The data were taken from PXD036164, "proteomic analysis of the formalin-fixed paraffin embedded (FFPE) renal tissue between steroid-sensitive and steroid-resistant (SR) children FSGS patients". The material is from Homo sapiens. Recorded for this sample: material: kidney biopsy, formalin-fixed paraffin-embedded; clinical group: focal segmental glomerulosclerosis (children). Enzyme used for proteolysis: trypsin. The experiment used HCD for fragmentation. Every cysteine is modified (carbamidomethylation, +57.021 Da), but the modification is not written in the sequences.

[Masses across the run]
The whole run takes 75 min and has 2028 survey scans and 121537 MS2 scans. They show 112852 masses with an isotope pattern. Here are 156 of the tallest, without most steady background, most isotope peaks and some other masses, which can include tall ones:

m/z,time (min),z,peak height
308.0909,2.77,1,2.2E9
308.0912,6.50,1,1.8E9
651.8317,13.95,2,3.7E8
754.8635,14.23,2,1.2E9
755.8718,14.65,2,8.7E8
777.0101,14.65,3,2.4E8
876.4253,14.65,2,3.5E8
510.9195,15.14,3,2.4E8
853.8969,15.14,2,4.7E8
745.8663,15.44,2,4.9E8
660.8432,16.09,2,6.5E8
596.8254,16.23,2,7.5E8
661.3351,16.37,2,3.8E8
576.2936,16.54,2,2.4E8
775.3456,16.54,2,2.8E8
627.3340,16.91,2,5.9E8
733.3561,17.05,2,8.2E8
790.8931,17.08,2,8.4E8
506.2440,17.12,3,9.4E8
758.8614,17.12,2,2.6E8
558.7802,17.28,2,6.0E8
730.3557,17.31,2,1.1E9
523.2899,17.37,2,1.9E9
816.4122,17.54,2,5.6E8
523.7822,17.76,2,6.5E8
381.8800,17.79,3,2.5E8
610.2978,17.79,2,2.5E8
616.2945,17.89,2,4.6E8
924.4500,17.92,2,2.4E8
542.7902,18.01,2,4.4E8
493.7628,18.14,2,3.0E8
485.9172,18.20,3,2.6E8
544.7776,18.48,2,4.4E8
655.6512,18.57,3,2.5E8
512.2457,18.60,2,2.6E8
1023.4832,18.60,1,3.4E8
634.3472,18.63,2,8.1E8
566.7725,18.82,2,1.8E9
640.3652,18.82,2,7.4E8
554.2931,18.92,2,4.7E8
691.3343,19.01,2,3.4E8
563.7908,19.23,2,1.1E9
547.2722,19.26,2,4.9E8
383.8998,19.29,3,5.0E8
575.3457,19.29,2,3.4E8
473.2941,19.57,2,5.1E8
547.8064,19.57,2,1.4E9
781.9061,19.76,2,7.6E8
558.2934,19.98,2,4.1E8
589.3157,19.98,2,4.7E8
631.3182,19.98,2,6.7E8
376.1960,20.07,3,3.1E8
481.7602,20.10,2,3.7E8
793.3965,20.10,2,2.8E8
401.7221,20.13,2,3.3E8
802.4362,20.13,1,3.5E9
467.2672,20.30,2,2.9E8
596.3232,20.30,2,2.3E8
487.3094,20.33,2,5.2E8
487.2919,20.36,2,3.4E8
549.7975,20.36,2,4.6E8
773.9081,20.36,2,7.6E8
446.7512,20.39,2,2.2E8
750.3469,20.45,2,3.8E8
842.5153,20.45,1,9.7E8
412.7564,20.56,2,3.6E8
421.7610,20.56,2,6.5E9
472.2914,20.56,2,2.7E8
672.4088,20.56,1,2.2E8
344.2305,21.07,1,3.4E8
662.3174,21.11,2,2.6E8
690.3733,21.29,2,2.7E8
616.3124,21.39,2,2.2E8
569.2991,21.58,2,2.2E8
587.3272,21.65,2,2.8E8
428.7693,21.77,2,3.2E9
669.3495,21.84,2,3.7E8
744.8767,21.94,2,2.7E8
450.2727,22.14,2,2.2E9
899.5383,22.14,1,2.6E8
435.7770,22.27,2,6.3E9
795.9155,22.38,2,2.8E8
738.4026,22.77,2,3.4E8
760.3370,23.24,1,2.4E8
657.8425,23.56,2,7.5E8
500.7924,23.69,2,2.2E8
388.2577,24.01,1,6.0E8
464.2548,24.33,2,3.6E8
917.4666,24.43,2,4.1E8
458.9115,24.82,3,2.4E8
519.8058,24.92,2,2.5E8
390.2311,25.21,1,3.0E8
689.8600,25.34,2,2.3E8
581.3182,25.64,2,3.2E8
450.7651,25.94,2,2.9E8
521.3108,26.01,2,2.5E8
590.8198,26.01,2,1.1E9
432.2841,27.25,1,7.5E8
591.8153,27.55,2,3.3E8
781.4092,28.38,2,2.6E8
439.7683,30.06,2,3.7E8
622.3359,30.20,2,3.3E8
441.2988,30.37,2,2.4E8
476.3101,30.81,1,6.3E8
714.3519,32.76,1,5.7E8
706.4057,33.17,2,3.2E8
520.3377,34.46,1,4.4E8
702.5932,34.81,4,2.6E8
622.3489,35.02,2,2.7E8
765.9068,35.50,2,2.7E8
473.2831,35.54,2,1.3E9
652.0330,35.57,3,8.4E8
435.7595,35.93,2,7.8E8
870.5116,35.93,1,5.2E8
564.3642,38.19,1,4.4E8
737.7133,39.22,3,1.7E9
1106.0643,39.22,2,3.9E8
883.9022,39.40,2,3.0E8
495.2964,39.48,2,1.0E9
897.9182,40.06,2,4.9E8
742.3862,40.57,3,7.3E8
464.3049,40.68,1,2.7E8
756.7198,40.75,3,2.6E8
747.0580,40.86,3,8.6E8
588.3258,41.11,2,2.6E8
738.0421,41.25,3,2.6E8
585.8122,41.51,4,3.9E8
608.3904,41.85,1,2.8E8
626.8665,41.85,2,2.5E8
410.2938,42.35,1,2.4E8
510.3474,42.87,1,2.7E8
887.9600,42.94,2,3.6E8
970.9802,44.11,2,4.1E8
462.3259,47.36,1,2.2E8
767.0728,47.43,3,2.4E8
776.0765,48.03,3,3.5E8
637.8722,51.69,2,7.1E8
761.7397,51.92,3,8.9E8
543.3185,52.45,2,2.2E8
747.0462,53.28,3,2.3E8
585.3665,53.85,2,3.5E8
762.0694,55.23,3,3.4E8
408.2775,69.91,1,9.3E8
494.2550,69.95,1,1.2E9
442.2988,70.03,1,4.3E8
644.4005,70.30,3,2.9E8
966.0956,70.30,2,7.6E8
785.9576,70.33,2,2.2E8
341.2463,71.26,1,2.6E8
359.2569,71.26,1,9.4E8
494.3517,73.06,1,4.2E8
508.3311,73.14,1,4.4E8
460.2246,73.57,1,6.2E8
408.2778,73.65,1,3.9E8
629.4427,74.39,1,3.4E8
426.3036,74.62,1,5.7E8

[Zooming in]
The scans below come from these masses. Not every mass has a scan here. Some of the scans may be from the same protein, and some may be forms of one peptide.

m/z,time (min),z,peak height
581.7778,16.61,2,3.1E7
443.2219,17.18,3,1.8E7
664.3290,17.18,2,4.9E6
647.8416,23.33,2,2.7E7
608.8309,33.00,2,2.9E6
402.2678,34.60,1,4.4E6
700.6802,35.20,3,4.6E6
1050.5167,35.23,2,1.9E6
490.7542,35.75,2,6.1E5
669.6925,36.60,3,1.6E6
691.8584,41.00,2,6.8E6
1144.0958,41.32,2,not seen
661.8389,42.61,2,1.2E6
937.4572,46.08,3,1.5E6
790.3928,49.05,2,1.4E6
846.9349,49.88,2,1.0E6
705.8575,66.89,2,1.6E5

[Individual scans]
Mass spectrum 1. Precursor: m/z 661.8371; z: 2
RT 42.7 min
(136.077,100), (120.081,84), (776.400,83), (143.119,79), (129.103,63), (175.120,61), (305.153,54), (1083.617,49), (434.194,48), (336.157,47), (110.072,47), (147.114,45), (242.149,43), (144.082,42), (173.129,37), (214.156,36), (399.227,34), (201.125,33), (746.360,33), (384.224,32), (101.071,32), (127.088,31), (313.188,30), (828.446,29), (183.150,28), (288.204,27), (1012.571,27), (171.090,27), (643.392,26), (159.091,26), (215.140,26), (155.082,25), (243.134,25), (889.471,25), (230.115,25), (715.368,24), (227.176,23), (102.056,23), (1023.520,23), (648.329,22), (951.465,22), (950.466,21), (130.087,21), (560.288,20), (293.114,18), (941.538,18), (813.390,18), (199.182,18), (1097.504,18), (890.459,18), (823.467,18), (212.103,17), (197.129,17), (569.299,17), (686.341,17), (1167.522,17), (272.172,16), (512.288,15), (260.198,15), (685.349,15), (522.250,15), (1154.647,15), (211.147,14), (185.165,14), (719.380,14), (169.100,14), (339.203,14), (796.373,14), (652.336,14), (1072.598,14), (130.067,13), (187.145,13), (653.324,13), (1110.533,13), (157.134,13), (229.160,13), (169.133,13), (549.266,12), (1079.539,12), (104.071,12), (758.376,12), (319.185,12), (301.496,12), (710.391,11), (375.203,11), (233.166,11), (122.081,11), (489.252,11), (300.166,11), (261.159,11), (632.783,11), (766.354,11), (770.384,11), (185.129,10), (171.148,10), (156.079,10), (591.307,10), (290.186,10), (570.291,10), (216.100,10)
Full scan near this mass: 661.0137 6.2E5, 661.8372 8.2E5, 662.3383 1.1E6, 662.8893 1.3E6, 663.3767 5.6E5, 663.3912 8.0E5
Assignments:
102.06  Imm-E
136.08  Imm-Y
175.12  y1
305.15  b2
434.19  b3
591.31  y5
648.33  y6
653.32  p-NH3²⁺
719.38  y7
758.38  y8-H2O
776.40  y8
889.47  y9
Call: (+27.99)-LYEIGAGTSEVR
Chance of being right: 0.85
From: Isovaleryl-CoA dehydrogenase, mitochondrial (IVD, P26440)

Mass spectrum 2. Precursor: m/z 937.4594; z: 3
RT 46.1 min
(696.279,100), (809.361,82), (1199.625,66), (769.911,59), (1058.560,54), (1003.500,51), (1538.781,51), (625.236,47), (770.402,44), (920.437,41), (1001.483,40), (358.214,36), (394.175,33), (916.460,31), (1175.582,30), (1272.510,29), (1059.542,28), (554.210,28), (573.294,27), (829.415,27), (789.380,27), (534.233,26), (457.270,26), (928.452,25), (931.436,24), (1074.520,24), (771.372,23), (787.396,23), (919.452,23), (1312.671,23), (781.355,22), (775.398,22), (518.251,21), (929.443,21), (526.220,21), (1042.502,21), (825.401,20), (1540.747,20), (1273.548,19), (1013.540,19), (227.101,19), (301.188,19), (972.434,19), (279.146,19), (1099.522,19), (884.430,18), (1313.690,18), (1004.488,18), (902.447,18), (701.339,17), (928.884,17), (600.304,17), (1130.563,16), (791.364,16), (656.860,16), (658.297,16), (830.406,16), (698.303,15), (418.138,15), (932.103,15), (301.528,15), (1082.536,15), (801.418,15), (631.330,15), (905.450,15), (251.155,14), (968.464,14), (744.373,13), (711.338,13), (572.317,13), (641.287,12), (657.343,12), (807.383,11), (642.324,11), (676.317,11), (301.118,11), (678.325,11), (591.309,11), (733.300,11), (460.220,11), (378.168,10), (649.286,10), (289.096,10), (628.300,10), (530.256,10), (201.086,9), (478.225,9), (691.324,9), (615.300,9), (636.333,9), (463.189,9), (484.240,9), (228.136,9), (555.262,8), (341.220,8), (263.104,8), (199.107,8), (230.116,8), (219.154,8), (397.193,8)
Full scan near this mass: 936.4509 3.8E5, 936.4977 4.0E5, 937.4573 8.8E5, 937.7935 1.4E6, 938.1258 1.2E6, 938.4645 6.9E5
Assignments:
251.16  a2
279.15  b2
301.19  y3
358.21  y4
394.18  b3
418.14  int. DCAA
457.27  y5
554.21  b4
591.31  y12-H2O²⁺
625.24  b5
656.86  y13²⁺
696.28  b6
701.34  y7
769.91  y15²⁺
791.36  b7-H2O
809.36  b7
931.44  p-H2O³⁺
972.43  b8
1001.48  y19²⁺
1199.63  y12
1272.51  b11
1538.78  y15
Call: (+27.99)-HIDCAAIYGNEPEIGEALKEDVGPGK
Chance of being right: 0.85
From: Aldo-keto reductase family 1 member A1 (AKR1A1, P14550)

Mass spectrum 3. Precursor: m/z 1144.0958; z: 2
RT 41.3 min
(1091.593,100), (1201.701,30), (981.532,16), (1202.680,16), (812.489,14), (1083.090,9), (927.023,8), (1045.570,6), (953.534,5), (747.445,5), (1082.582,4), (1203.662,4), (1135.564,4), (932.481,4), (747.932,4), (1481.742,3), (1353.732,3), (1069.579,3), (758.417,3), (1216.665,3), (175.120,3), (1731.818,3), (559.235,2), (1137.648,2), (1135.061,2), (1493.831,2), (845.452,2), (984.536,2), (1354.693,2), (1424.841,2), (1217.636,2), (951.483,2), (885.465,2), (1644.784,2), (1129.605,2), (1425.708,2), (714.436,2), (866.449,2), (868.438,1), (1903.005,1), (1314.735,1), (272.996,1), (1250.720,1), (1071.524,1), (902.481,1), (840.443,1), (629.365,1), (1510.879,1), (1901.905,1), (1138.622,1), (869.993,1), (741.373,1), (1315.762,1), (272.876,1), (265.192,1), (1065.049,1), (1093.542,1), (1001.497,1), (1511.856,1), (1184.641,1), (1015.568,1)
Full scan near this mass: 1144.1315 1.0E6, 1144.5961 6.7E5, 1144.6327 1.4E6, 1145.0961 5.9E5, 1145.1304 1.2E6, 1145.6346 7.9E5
Assignments:
175.12  y1
629.37  y5
741.37  y13²⁺
866.45  y15²⁺
885.47  y7-NH3
902.48  y7
951.48  y17²⁺
1015.57  y8
1065.05  y20²⁺
1071.52  b12
1129.61  y9
1135.06  p-H2O²⁺
1135.56  p-NH3²⁺
1216.67  y10
1353.73  y11
1481.74  y13
Call: ASGAVGLSYGAHSNLCINQLVR
Chance of being right: 0.90
From: Isovaleryl-CoA dehydrogenase, mitochondrial (IVD, P26440)

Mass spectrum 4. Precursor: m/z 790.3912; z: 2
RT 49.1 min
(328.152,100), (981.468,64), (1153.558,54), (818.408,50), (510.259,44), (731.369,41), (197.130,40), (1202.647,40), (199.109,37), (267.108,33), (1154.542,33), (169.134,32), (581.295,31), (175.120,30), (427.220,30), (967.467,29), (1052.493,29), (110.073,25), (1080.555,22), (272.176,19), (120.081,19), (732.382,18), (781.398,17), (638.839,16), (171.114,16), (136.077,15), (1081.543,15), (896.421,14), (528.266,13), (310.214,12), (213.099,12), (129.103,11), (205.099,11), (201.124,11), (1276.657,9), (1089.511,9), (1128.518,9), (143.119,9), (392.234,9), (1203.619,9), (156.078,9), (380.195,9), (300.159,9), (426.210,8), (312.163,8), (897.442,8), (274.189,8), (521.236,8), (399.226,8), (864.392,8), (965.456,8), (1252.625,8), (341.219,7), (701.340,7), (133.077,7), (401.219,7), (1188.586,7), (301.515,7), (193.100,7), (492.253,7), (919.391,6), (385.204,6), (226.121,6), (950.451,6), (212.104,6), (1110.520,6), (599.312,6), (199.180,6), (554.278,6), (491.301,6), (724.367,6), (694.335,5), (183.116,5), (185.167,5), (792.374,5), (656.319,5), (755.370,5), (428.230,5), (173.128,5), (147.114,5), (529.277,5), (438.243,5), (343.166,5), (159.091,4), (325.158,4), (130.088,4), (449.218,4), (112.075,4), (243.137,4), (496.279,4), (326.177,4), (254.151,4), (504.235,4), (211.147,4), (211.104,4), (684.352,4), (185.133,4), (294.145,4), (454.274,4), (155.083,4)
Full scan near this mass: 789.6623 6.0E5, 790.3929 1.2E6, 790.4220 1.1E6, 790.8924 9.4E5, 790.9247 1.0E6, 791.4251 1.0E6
Assignments:
136.08  Imm-Y
171.11  a2
173.13  int. VT-CO
175.12  y1
183.12  int. VT-H2O
199.11  b2
201.12  int. VT
243.14  int. LE
300.16  a3
328.15  b3
399.23  a4
427.22  b4
510.26  b5-H2O
521.24  y5
528.27  b5
581.30  b6-H2O
599.31  b6
731.37  y7
818.41  y8
981.47  y9
1052.49  y10
1153.56  y11
1252.63  y12
Call: (+27.99)-GLEVTAYSPLGSSDR
Chance of being right: 0.85
From: Aldo-keto reductase family 1 member A1 (AKR1A1, P14550)

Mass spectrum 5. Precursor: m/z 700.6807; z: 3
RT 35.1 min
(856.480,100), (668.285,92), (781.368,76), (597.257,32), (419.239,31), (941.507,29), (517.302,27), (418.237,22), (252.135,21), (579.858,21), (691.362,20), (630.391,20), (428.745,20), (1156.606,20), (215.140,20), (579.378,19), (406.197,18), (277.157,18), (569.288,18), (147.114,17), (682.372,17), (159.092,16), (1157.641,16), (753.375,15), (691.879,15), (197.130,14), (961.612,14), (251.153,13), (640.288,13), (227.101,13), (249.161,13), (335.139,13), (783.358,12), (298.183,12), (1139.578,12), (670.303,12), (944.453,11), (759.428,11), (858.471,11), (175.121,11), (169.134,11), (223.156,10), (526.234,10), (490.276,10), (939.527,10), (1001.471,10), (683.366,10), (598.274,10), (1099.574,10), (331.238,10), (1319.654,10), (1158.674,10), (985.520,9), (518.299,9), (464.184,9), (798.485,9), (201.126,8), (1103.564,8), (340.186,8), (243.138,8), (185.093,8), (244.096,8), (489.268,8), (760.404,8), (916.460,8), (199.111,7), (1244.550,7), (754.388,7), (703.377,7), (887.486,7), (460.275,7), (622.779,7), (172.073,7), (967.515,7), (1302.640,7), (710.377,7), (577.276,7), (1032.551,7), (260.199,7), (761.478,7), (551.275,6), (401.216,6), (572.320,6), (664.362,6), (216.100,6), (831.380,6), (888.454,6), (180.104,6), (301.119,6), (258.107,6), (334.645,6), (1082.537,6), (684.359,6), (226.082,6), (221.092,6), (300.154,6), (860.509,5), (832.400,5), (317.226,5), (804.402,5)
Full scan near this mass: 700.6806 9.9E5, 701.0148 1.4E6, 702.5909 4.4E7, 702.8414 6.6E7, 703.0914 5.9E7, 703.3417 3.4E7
Assignments:
147.11  y1
172.07  int. GN
215.14  int. EI-CO
216.10  int. NE-CO
221.09  int. YG
223.16  a2
226.08  int. NE-H2O
243.14  int. EI
244.10  int. NE
249.16  int. IY-CO
251.15  b2
260.20  y2
277.16  int. IY
331.24  y3
334.65  b6²⁺
335.14  int. YGN
428.75  y8²⁺
460.28  y4
464.18  int. YGNE
517.30  y5
597.26  b5
622.78  b11²⁺
630.39  y6
640.29  a6
668.29  b6
753.38  a7
759.43  y7
781.37  b7
783.36  b14-H2O²⁺
856.48  y8
944.45  b8
967.52  y9-H2O
985.52  y9
1001.47  b9
1082.54  y10-NH3
1099.57  y10
1139.58  y11-NH3
1156.61  y11
1244.55  b11
1302.64  y12-NH3
1319.65  y12
Call: HIDCAAIYGNEPEIGEALK
Chance of being right: 0.99
From: Aldo-keto reductase family 1 member A1 (AKR1A1, P14550)

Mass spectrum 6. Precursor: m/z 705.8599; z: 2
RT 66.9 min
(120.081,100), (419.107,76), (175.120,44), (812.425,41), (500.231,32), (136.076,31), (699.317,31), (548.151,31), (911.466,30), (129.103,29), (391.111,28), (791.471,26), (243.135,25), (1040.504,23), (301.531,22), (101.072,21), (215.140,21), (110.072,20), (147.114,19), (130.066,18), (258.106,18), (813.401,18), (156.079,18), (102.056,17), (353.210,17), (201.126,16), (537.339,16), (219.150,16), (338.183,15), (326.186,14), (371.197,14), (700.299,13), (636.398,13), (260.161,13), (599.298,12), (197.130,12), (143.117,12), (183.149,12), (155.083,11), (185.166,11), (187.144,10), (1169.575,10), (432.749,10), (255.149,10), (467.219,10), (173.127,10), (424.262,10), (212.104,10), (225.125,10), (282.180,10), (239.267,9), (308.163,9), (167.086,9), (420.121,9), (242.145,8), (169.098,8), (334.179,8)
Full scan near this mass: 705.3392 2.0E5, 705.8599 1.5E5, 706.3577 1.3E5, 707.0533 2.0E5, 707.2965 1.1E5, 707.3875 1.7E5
Assignments:
101.07  Imm-Q
102.06  a1
136.08  Imm-Y
175.12  y1
215.14  a2
225.13  b2-H2O
243.14  b2
338.18  y2
371.20  b3
467.22  y3
500.23  b4
599.30  b5
699.32  y5
911.47  y7
1040.50  y8
Call: (+27.99)-TLQEVLTMEYR
Chance of being right: 0.90
From: 3-hydroxyisobutyryl-CoA hydrolase, mitochondrial (HIBCH, Q6NVY1)

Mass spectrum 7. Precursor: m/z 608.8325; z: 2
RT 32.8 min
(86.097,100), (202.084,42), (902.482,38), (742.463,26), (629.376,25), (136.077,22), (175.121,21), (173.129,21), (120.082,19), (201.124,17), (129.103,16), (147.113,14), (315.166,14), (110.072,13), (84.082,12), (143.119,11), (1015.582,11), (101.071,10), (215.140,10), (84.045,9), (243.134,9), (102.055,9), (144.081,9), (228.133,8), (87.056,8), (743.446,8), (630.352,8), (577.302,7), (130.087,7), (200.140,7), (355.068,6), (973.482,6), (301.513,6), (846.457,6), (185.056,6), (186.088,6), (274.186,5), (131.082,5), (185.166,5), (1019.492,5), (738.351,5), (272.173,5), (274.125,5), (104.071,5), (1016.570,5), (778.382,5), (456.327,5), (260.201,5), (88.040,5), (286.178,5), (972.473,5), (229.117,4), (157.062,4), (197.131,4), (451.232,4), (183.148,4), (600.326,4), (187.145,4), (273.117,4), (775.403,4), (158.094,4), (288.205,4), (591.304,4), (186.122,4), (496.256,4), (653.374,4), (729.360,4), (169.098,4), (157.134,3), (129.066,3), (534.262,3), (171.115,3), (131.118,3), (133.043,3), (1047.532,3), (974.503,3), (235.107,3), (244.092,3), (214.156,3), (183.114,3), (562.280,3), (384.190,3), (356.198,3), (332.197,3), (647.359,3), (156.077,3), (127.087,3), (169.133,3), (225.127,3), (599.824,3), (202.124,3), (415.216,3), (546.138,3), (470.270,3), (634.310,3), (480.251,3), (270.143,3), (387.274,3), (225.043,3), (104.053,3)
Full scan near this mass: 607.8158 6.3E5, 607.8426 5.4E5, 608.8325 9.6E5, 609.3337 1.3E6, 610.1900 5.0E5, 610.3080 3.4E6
Relative to scan 3, the neutral mass is about 1070.53 Da lighter. Recurring here: scan 3's y1, y5, y7 and y8.
Assignments:
84.05  Imm-Q-NH3
86.10  Imm-L/I
87.06  Imm-N
101.07  Imm-Q
133.04  Imm-C(cam)
158.09  y1-NH3
175.12  y1
185.06  b2-NH3
202.08  b2
274.19  y2
315.17  b3
356.20  int. INQ
387.27  y3
599.82  p-H2O²⁺
600.33  p-NH3²⁺
629.38  y5
742.46  y6
902.48  y7
1015.58  y8
Call: SNLCINQLVR
Chance of being right: 0.99
From: Isovaleryl-CoA dehydrogenase, mitochondrial (IVD, P26440)

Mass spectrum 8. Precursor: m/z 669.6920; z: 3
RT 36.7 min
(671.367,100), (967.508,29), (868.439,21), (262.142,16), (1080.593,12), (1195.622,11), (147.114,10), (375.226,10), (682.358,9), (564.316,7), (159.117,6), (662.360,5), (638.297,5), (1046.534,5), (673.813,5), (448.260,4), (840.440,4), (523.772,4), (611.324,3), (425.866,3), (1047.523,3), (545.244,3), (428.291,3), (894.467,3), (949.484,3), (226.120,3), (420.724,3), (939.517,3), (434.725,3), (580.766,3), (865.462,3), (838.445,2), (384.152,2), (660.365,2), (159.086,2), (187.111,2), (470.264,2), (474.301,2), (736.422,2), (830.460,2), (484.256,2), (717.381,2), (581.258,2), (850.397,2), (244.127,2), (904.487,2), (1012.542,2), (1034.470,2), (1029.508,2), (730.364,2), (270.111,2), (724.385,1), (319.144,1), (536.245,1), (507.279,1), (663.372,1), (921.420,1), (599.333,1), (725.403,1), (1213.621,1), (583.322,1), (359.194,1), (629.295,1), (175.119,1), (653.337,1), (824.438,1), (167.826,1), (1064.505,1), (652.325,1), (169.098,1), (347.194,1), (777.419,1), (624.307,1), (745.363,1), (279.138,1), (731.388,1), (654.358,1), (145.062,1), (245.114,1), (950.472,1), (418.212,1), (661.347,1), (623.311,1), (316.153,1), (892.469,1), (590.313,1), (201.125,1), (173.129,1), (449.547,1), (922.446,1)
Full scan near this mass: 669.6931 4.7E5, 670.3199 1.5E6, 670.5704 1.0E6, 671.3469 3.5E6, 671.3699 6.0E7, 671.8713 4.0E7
Assignments:
147.11  y1
244.13  y2-H2O
245.11  y2-NH3
262.14  y2
359.19  b6²⁺
590.31  y6
717.38  b6
830.46  b7
904.49  y10
922.45  b18-NH3²⁺
1064.51  y11
Call: (+27.99)-HRPQVAIICGSGLGGLTDK
Chance of being right: 0.30
From: Purine nucleoside phosphorylase (PNP, P00491), if the peptide is right

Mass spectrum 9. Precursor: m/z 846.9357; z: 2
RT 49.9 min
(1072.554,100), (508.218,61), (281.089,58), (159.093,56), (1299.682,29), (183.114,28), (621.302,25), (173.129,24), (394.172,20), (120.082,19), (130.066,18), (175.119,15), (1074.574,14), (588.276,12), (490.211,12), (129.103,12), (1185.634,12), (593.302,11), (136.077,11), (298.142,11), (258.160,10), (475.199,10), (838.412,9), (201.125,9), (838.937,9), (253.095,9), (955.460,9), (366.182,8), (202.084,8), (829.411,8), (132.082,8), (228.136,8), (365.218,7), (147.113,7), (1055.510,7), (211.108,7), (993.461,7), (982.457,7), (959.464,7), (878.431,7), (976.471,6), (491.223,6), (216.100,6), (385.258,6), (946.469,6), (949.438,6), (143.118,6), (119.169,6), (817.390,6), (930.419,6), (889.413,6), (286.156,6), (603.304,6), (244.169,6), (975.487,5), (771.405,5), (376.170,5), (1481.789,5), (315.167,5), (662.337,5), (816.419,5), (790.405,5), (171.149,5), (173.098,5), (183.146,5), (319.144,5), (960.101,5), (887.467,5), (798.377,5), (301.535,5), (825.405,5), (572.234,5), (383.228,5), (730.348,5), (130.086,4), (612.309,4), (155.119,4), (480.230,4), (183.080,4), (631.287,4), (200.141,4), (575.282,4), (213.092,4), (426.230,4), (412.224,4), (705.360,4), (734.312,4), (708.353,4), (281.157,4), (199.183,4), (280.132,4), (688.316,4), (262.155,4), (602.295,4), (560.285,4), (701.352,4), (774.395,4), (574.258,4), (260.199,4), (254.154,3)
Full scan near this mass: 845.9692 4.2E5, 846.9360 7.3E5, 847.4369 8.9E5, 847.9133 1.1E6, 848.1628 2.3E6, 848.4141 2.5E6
Assignments:
120.08  Imm-F
175.12  y1
200.14  int. IN-CO
228.14  int. IN
253.10  a2
281.09  b2
366.18  a3
385.26  y3
394.17  b3
490.21  b4-H2O
508.22  b4
574.26  int. PGFSGQ
593.30  a5
621.30  b5
771.41  y7
838.41  p-NH3²⁺
975.49  y9
1055.51  y10-NH3
1072.55  y10
1185.63  y11
1299.68  y12
Call: (+27.99)-DHINLPGFSGQNPLR
Chance of being right: 0.85
From: Purine nucleoside phosphorylase (PNP, P00491)

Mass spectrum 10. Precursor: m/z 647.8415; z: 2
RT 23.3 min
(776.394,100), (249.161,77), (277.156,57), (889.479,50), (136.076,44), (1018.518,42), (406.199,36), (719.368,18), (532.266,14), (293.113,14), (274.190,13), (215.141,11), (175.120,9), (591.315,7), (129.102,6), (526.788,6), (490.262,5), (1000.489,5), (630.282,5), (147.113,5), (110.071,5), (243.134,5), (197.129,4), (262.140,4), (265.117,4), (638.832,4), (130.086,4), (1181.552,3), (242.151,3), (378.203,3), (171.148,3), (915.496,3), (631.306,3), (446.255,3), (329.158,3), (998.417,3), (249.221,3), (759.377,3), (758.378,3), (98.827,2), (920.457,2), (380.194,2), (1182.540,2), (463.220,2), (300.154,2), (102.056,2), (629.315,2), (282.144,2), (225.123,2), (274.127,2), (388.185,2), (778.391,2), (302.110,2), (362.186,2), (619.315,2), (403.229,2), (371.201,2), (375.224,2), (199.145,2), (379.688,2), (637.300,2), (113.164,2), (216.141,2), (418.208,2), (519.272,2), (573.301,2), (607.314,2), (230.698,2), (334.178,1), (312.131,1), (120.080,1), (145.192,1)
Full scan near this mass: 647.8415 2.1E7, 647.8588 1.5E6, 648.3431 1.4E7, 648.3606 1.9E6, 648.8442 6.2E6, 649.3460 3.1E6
Against scan 1, the neutral mass is about 27.99 Da lighter. Shared peaks include that scan's y1, y5, y7, y8 and y9. Shifted by that mass: scan 1's b2 to 277.16, b3 to 406.20.
Assignments:
102.06  Imm-E
136.08  Imm-Y
175.12  y1
215.14  int. EI-CO
225.12  int. EI-H2O
242.15  int. IGA
243.13  int. EI
249.16  a2
265.12  int. YE-CO
274.19  y2
277.16  b2
282.14  int. EIG-H2O
293.11  int. YE
300.15  int. EIG
378.20  a3
379.69  y8-H2O²⁺
388.19  b3-H2O
403.23  y3
406.20  b3
463.22  int. YEIG
490.26  y4
573.30  y5-H2O
591.32  y5
631.31  y6-NH3
638.83  p-H2O²⁺
719.37  y7
758.38  y8-H2O
759.38  y8-NH3
776.39  y8
889.48  y9
1018.52  y10
Call: LYEIGAGTSEVR
Chance of being right: 0.99
From: Isovaleryl-CoA dehydrogenase, mitochondrial (IVD, P26440)

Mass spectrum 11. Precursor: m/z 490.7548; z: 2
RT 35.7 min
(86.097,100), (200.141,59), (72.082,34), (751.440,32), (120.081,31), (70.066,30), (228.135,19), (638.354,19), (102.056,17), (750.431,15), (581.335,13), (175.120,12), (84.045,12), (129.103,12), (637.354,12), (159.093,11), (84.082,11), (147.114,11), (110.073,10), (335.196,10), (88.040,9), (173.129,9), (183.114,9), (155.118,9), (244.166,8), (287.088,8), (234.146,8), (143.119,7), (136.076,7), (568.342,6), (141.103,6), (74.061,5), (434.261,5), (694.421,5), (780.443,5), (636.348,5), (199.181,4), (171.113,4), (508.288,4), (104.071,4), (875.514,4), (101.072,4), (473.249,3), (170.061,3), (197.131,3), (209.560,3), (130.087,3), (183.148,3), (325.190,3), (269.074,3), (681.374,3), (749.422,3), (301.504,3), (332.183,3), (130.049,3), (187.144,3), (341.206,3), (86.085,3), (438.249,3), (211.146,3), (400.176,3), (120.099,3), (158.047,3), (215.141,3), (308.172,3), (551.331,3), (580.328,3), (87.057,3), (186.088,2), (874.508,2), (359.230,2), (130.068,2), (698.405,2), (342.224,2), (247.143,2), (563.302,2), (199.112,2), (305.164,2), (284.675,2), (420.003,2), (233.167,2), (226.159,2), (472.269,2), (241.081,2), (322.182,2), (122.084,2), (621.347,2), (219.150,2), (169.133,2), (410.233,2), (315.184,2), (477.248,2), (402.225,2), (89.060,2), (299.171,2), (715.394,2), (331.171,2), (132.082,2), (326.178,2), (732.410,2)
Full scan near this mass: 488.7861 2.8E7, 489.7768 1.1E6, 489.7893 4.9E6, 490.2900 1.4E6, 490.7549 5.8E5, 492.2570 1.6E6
Assignments:
72.08  Imm-V
74.06  Imm-T
84.05  Imm-E-H2O
84.08  Imm-K-NH3
86.10  Imm-L/I
102.06  Imm-E
120.08  Imm-F
129.10  y1-H2O
130.05  a1
130.09  y1-NH3
147.11  y1
158.05  b1
234.15  y2
269.07  b2-H2O
287.09  b2
335.20  y3
400.18  b3
434.26  y4
581.34  y5
694.42  y6
Call: (+27.99)-EELFVTSK
Chance of being right: 0.75
From: Aldo-keto reductase family 1 member A1 (AKR1A1, P14550), if the peptide is right

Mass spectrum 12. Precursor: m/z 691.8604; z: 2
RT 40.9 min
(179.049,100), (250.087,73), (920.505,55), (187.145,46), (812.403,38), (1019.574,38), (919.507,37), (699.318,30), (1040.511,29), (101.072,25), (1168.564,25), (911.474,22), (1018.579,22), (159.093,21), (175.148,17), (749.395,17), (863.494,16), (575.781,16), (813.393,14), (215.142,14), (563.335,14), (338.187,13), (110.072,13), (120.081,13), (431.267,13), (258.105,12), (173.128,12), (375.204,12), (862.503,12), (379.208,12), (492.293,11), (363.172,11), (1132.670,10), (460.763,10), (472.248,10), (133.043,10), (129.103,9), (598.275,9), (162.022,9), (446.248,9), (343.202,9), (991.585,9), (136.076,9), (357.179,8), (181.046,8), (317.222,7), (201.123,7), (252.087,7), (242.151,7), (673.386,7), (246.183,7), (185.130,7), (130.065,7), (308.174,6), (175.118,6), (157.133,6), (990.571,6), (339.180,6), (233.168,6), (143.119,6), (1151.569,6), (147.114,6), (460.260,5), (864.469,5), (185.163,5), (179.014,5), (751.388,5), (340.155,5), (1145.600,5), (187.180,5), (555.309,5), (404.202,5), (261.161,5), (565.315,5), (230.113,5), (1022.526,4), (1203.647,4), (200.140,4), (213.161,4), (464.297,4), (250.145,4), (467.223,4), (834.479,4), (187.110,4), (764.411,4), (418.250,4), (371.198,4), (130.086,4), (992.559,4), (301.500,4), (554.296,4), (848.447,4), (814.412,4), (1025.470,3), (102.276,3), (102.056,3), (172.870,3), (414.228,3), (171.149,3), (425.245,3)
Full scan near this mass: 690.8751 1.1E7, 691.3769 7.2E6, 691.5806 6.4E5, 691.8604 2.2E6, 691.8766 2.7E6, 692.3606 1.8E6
Against scan 6, this peptide measures about 28.00 Da lighter. Shared peaks include that scan's y1, y2, y3, y5, y7 and y8. Shifted by that mass: scan 6's b2 to 215.14, b3 to 343.20.
Assignments:
101.07  Imm-Q
102.06  Imm-E
136.08  Imm-Y
175.12  y1
187.15  a2
215.14  b2
338.19  y2
343.20  b3
357.18  int. QEV
371.20  int. LQE
467.22  y3
472.25  b4
554.30  b5-NH3
575.78  y9-H2O²⁺
598.28  y4
699.32  y5
812.40  y6
911.47  y7
1022.53  y8-H2O
1040.51  y8
1151.57  y9-NH3
1168.56  y9
Call: TLQEVLTMEYR
Chance of being right: 0.99
From: 3-hydroxyisobutyryl-CoA hydrolase, mitochondrial (HIBCH, Q6NVY1)

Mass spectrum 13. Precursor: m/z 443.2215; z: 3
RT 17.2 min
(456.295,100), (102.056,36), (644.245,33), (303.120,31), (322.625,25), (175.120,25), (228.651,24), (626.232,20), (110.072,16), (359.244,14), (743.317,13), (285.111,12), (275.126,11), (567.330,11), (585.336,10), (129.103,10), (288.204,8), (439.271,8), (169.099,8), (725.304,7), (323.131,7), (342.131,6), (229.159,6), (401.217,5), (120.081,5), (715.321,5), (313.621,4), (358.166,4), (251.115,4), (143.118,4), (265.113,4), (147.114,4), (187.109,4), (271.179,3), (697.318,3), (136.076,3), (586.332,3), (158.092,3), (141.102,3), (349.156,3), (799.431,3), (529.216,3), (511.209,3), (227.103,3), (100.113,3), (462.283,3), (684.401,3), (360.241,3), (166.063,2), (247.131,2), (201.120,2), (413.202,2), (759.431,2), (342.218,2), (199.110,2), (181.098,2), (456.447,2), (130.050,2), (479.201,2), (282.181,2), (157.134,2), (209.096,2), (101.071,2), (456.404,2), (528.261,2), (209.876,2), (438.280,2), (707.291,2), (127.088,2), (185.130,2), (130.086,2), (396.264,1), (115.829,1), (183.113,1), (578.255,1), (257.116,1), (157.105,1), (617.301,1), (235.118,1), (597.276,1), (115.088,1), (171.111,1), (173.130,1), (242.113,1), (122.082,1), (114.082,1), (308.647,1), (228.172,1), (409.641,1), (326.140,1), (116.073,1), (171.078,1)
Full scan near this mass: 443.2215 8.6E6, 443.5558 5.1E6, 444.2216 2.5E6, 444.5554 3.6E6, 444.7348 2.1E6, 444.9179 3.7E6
Assignments:
102.06  Imm-E
110.07  Imm-H
141.10  int. PA-CO
157.13  int. AL-CO
158.09  y1-NH3
166.06  b1
169.10  int. PA
175.12  y1
185.13  int. AL
199.11  int. PE-CO
227.10  int. PE
228.65  y4²⁺
235.12  int. HP
265.11  b4²⁺
271.18  y2-NH3
275.13  a2
282.18  int. PAL
285.11  b2-H2O
288.20  y2
303.12  b2
313.62  b5-H2O²⁺
322.63  b5²⁺
342.13  int. PED
342.22  y3-NH3
359.24  y3
439.27  y4-NH3
456.30  y4
511.21  b4-H2O
529.22  b4
567.33  y5-H2O
585.34  y5
626.23  b5-H2O
644.25  b5
684.40  y6
715.32  a6
725.30  b6-H2O
743.32  b6
799.43  y7
Call: (+27.99)-HHPEDVEPALR
Chance of being right: 0.90
From: Aldo-keto reductase family 1 member A1 (AKR1A1, P14550)

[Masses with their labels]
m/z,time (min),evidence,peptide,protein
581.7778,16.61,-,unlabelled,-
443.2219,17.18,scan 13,(+27.99)-HHPEDVEPALR,AKR1A1
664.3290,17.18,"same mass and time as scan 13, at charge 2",(+27.99)-HHPEDVEPALR,AKR1A1
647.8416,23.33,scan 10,LYEIGAGTSEVR,IVD
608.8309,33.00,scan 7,SNLCINQLVR,IVD
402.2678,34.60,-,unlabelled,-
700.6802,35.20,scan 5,HIDCAAIYGNEPEIGEALK,AKR1A1
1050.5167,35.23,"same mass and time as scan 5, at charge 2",HIDCAAIYGNEPEIGEALK,AKR1A1
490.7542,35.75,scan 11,(+27.99)-EELFVTSK (uncertain),"AKR1A1, if the peptide is right"
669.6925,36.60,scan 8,(+27.99)-HRPQVAIICGSGLGGLTDK (only a guess),"PNP, if the peptide is right"
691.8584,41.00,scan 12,TLQEVLTMEYR,HIBCH
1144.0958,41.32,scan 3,ASGAVGLSYGAHSNLCINQLVR,IVD
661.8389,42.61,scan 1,(+27.99)-LYEIGAGTSEVR,IVD
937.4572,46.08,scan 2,(+27.99)-HIDCAAIYGNEPEIGEALKEDVGPGK,AKR1A1
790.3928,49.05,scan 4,(+27.99)-GLEVTAYSPLGSSDR,AKR1A1
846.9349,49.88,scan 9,(+27.99)-DHINLPGFSGQNPLR,PNP
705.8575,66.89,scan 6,(+27.99)-TLQEVLTMEYR,HIBCH

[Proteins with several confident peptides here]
- Scans 1, 3, 7 and 10: 3 peptides of Isovaleryl-CoA dehydrogenase, mitochondrial (IVD, P26440). These scans cover residues 121-142 and 402-413 of its 426 residues.
- Scans 2, 4, 5 and 13: 4 peptides of Aldo-keto reductase family 1 member A1 (AKR1A1, P14550). These scans cover residues 43-68, 86-96 and 204-218 of its 325 residues. Scan 11 may belong here too.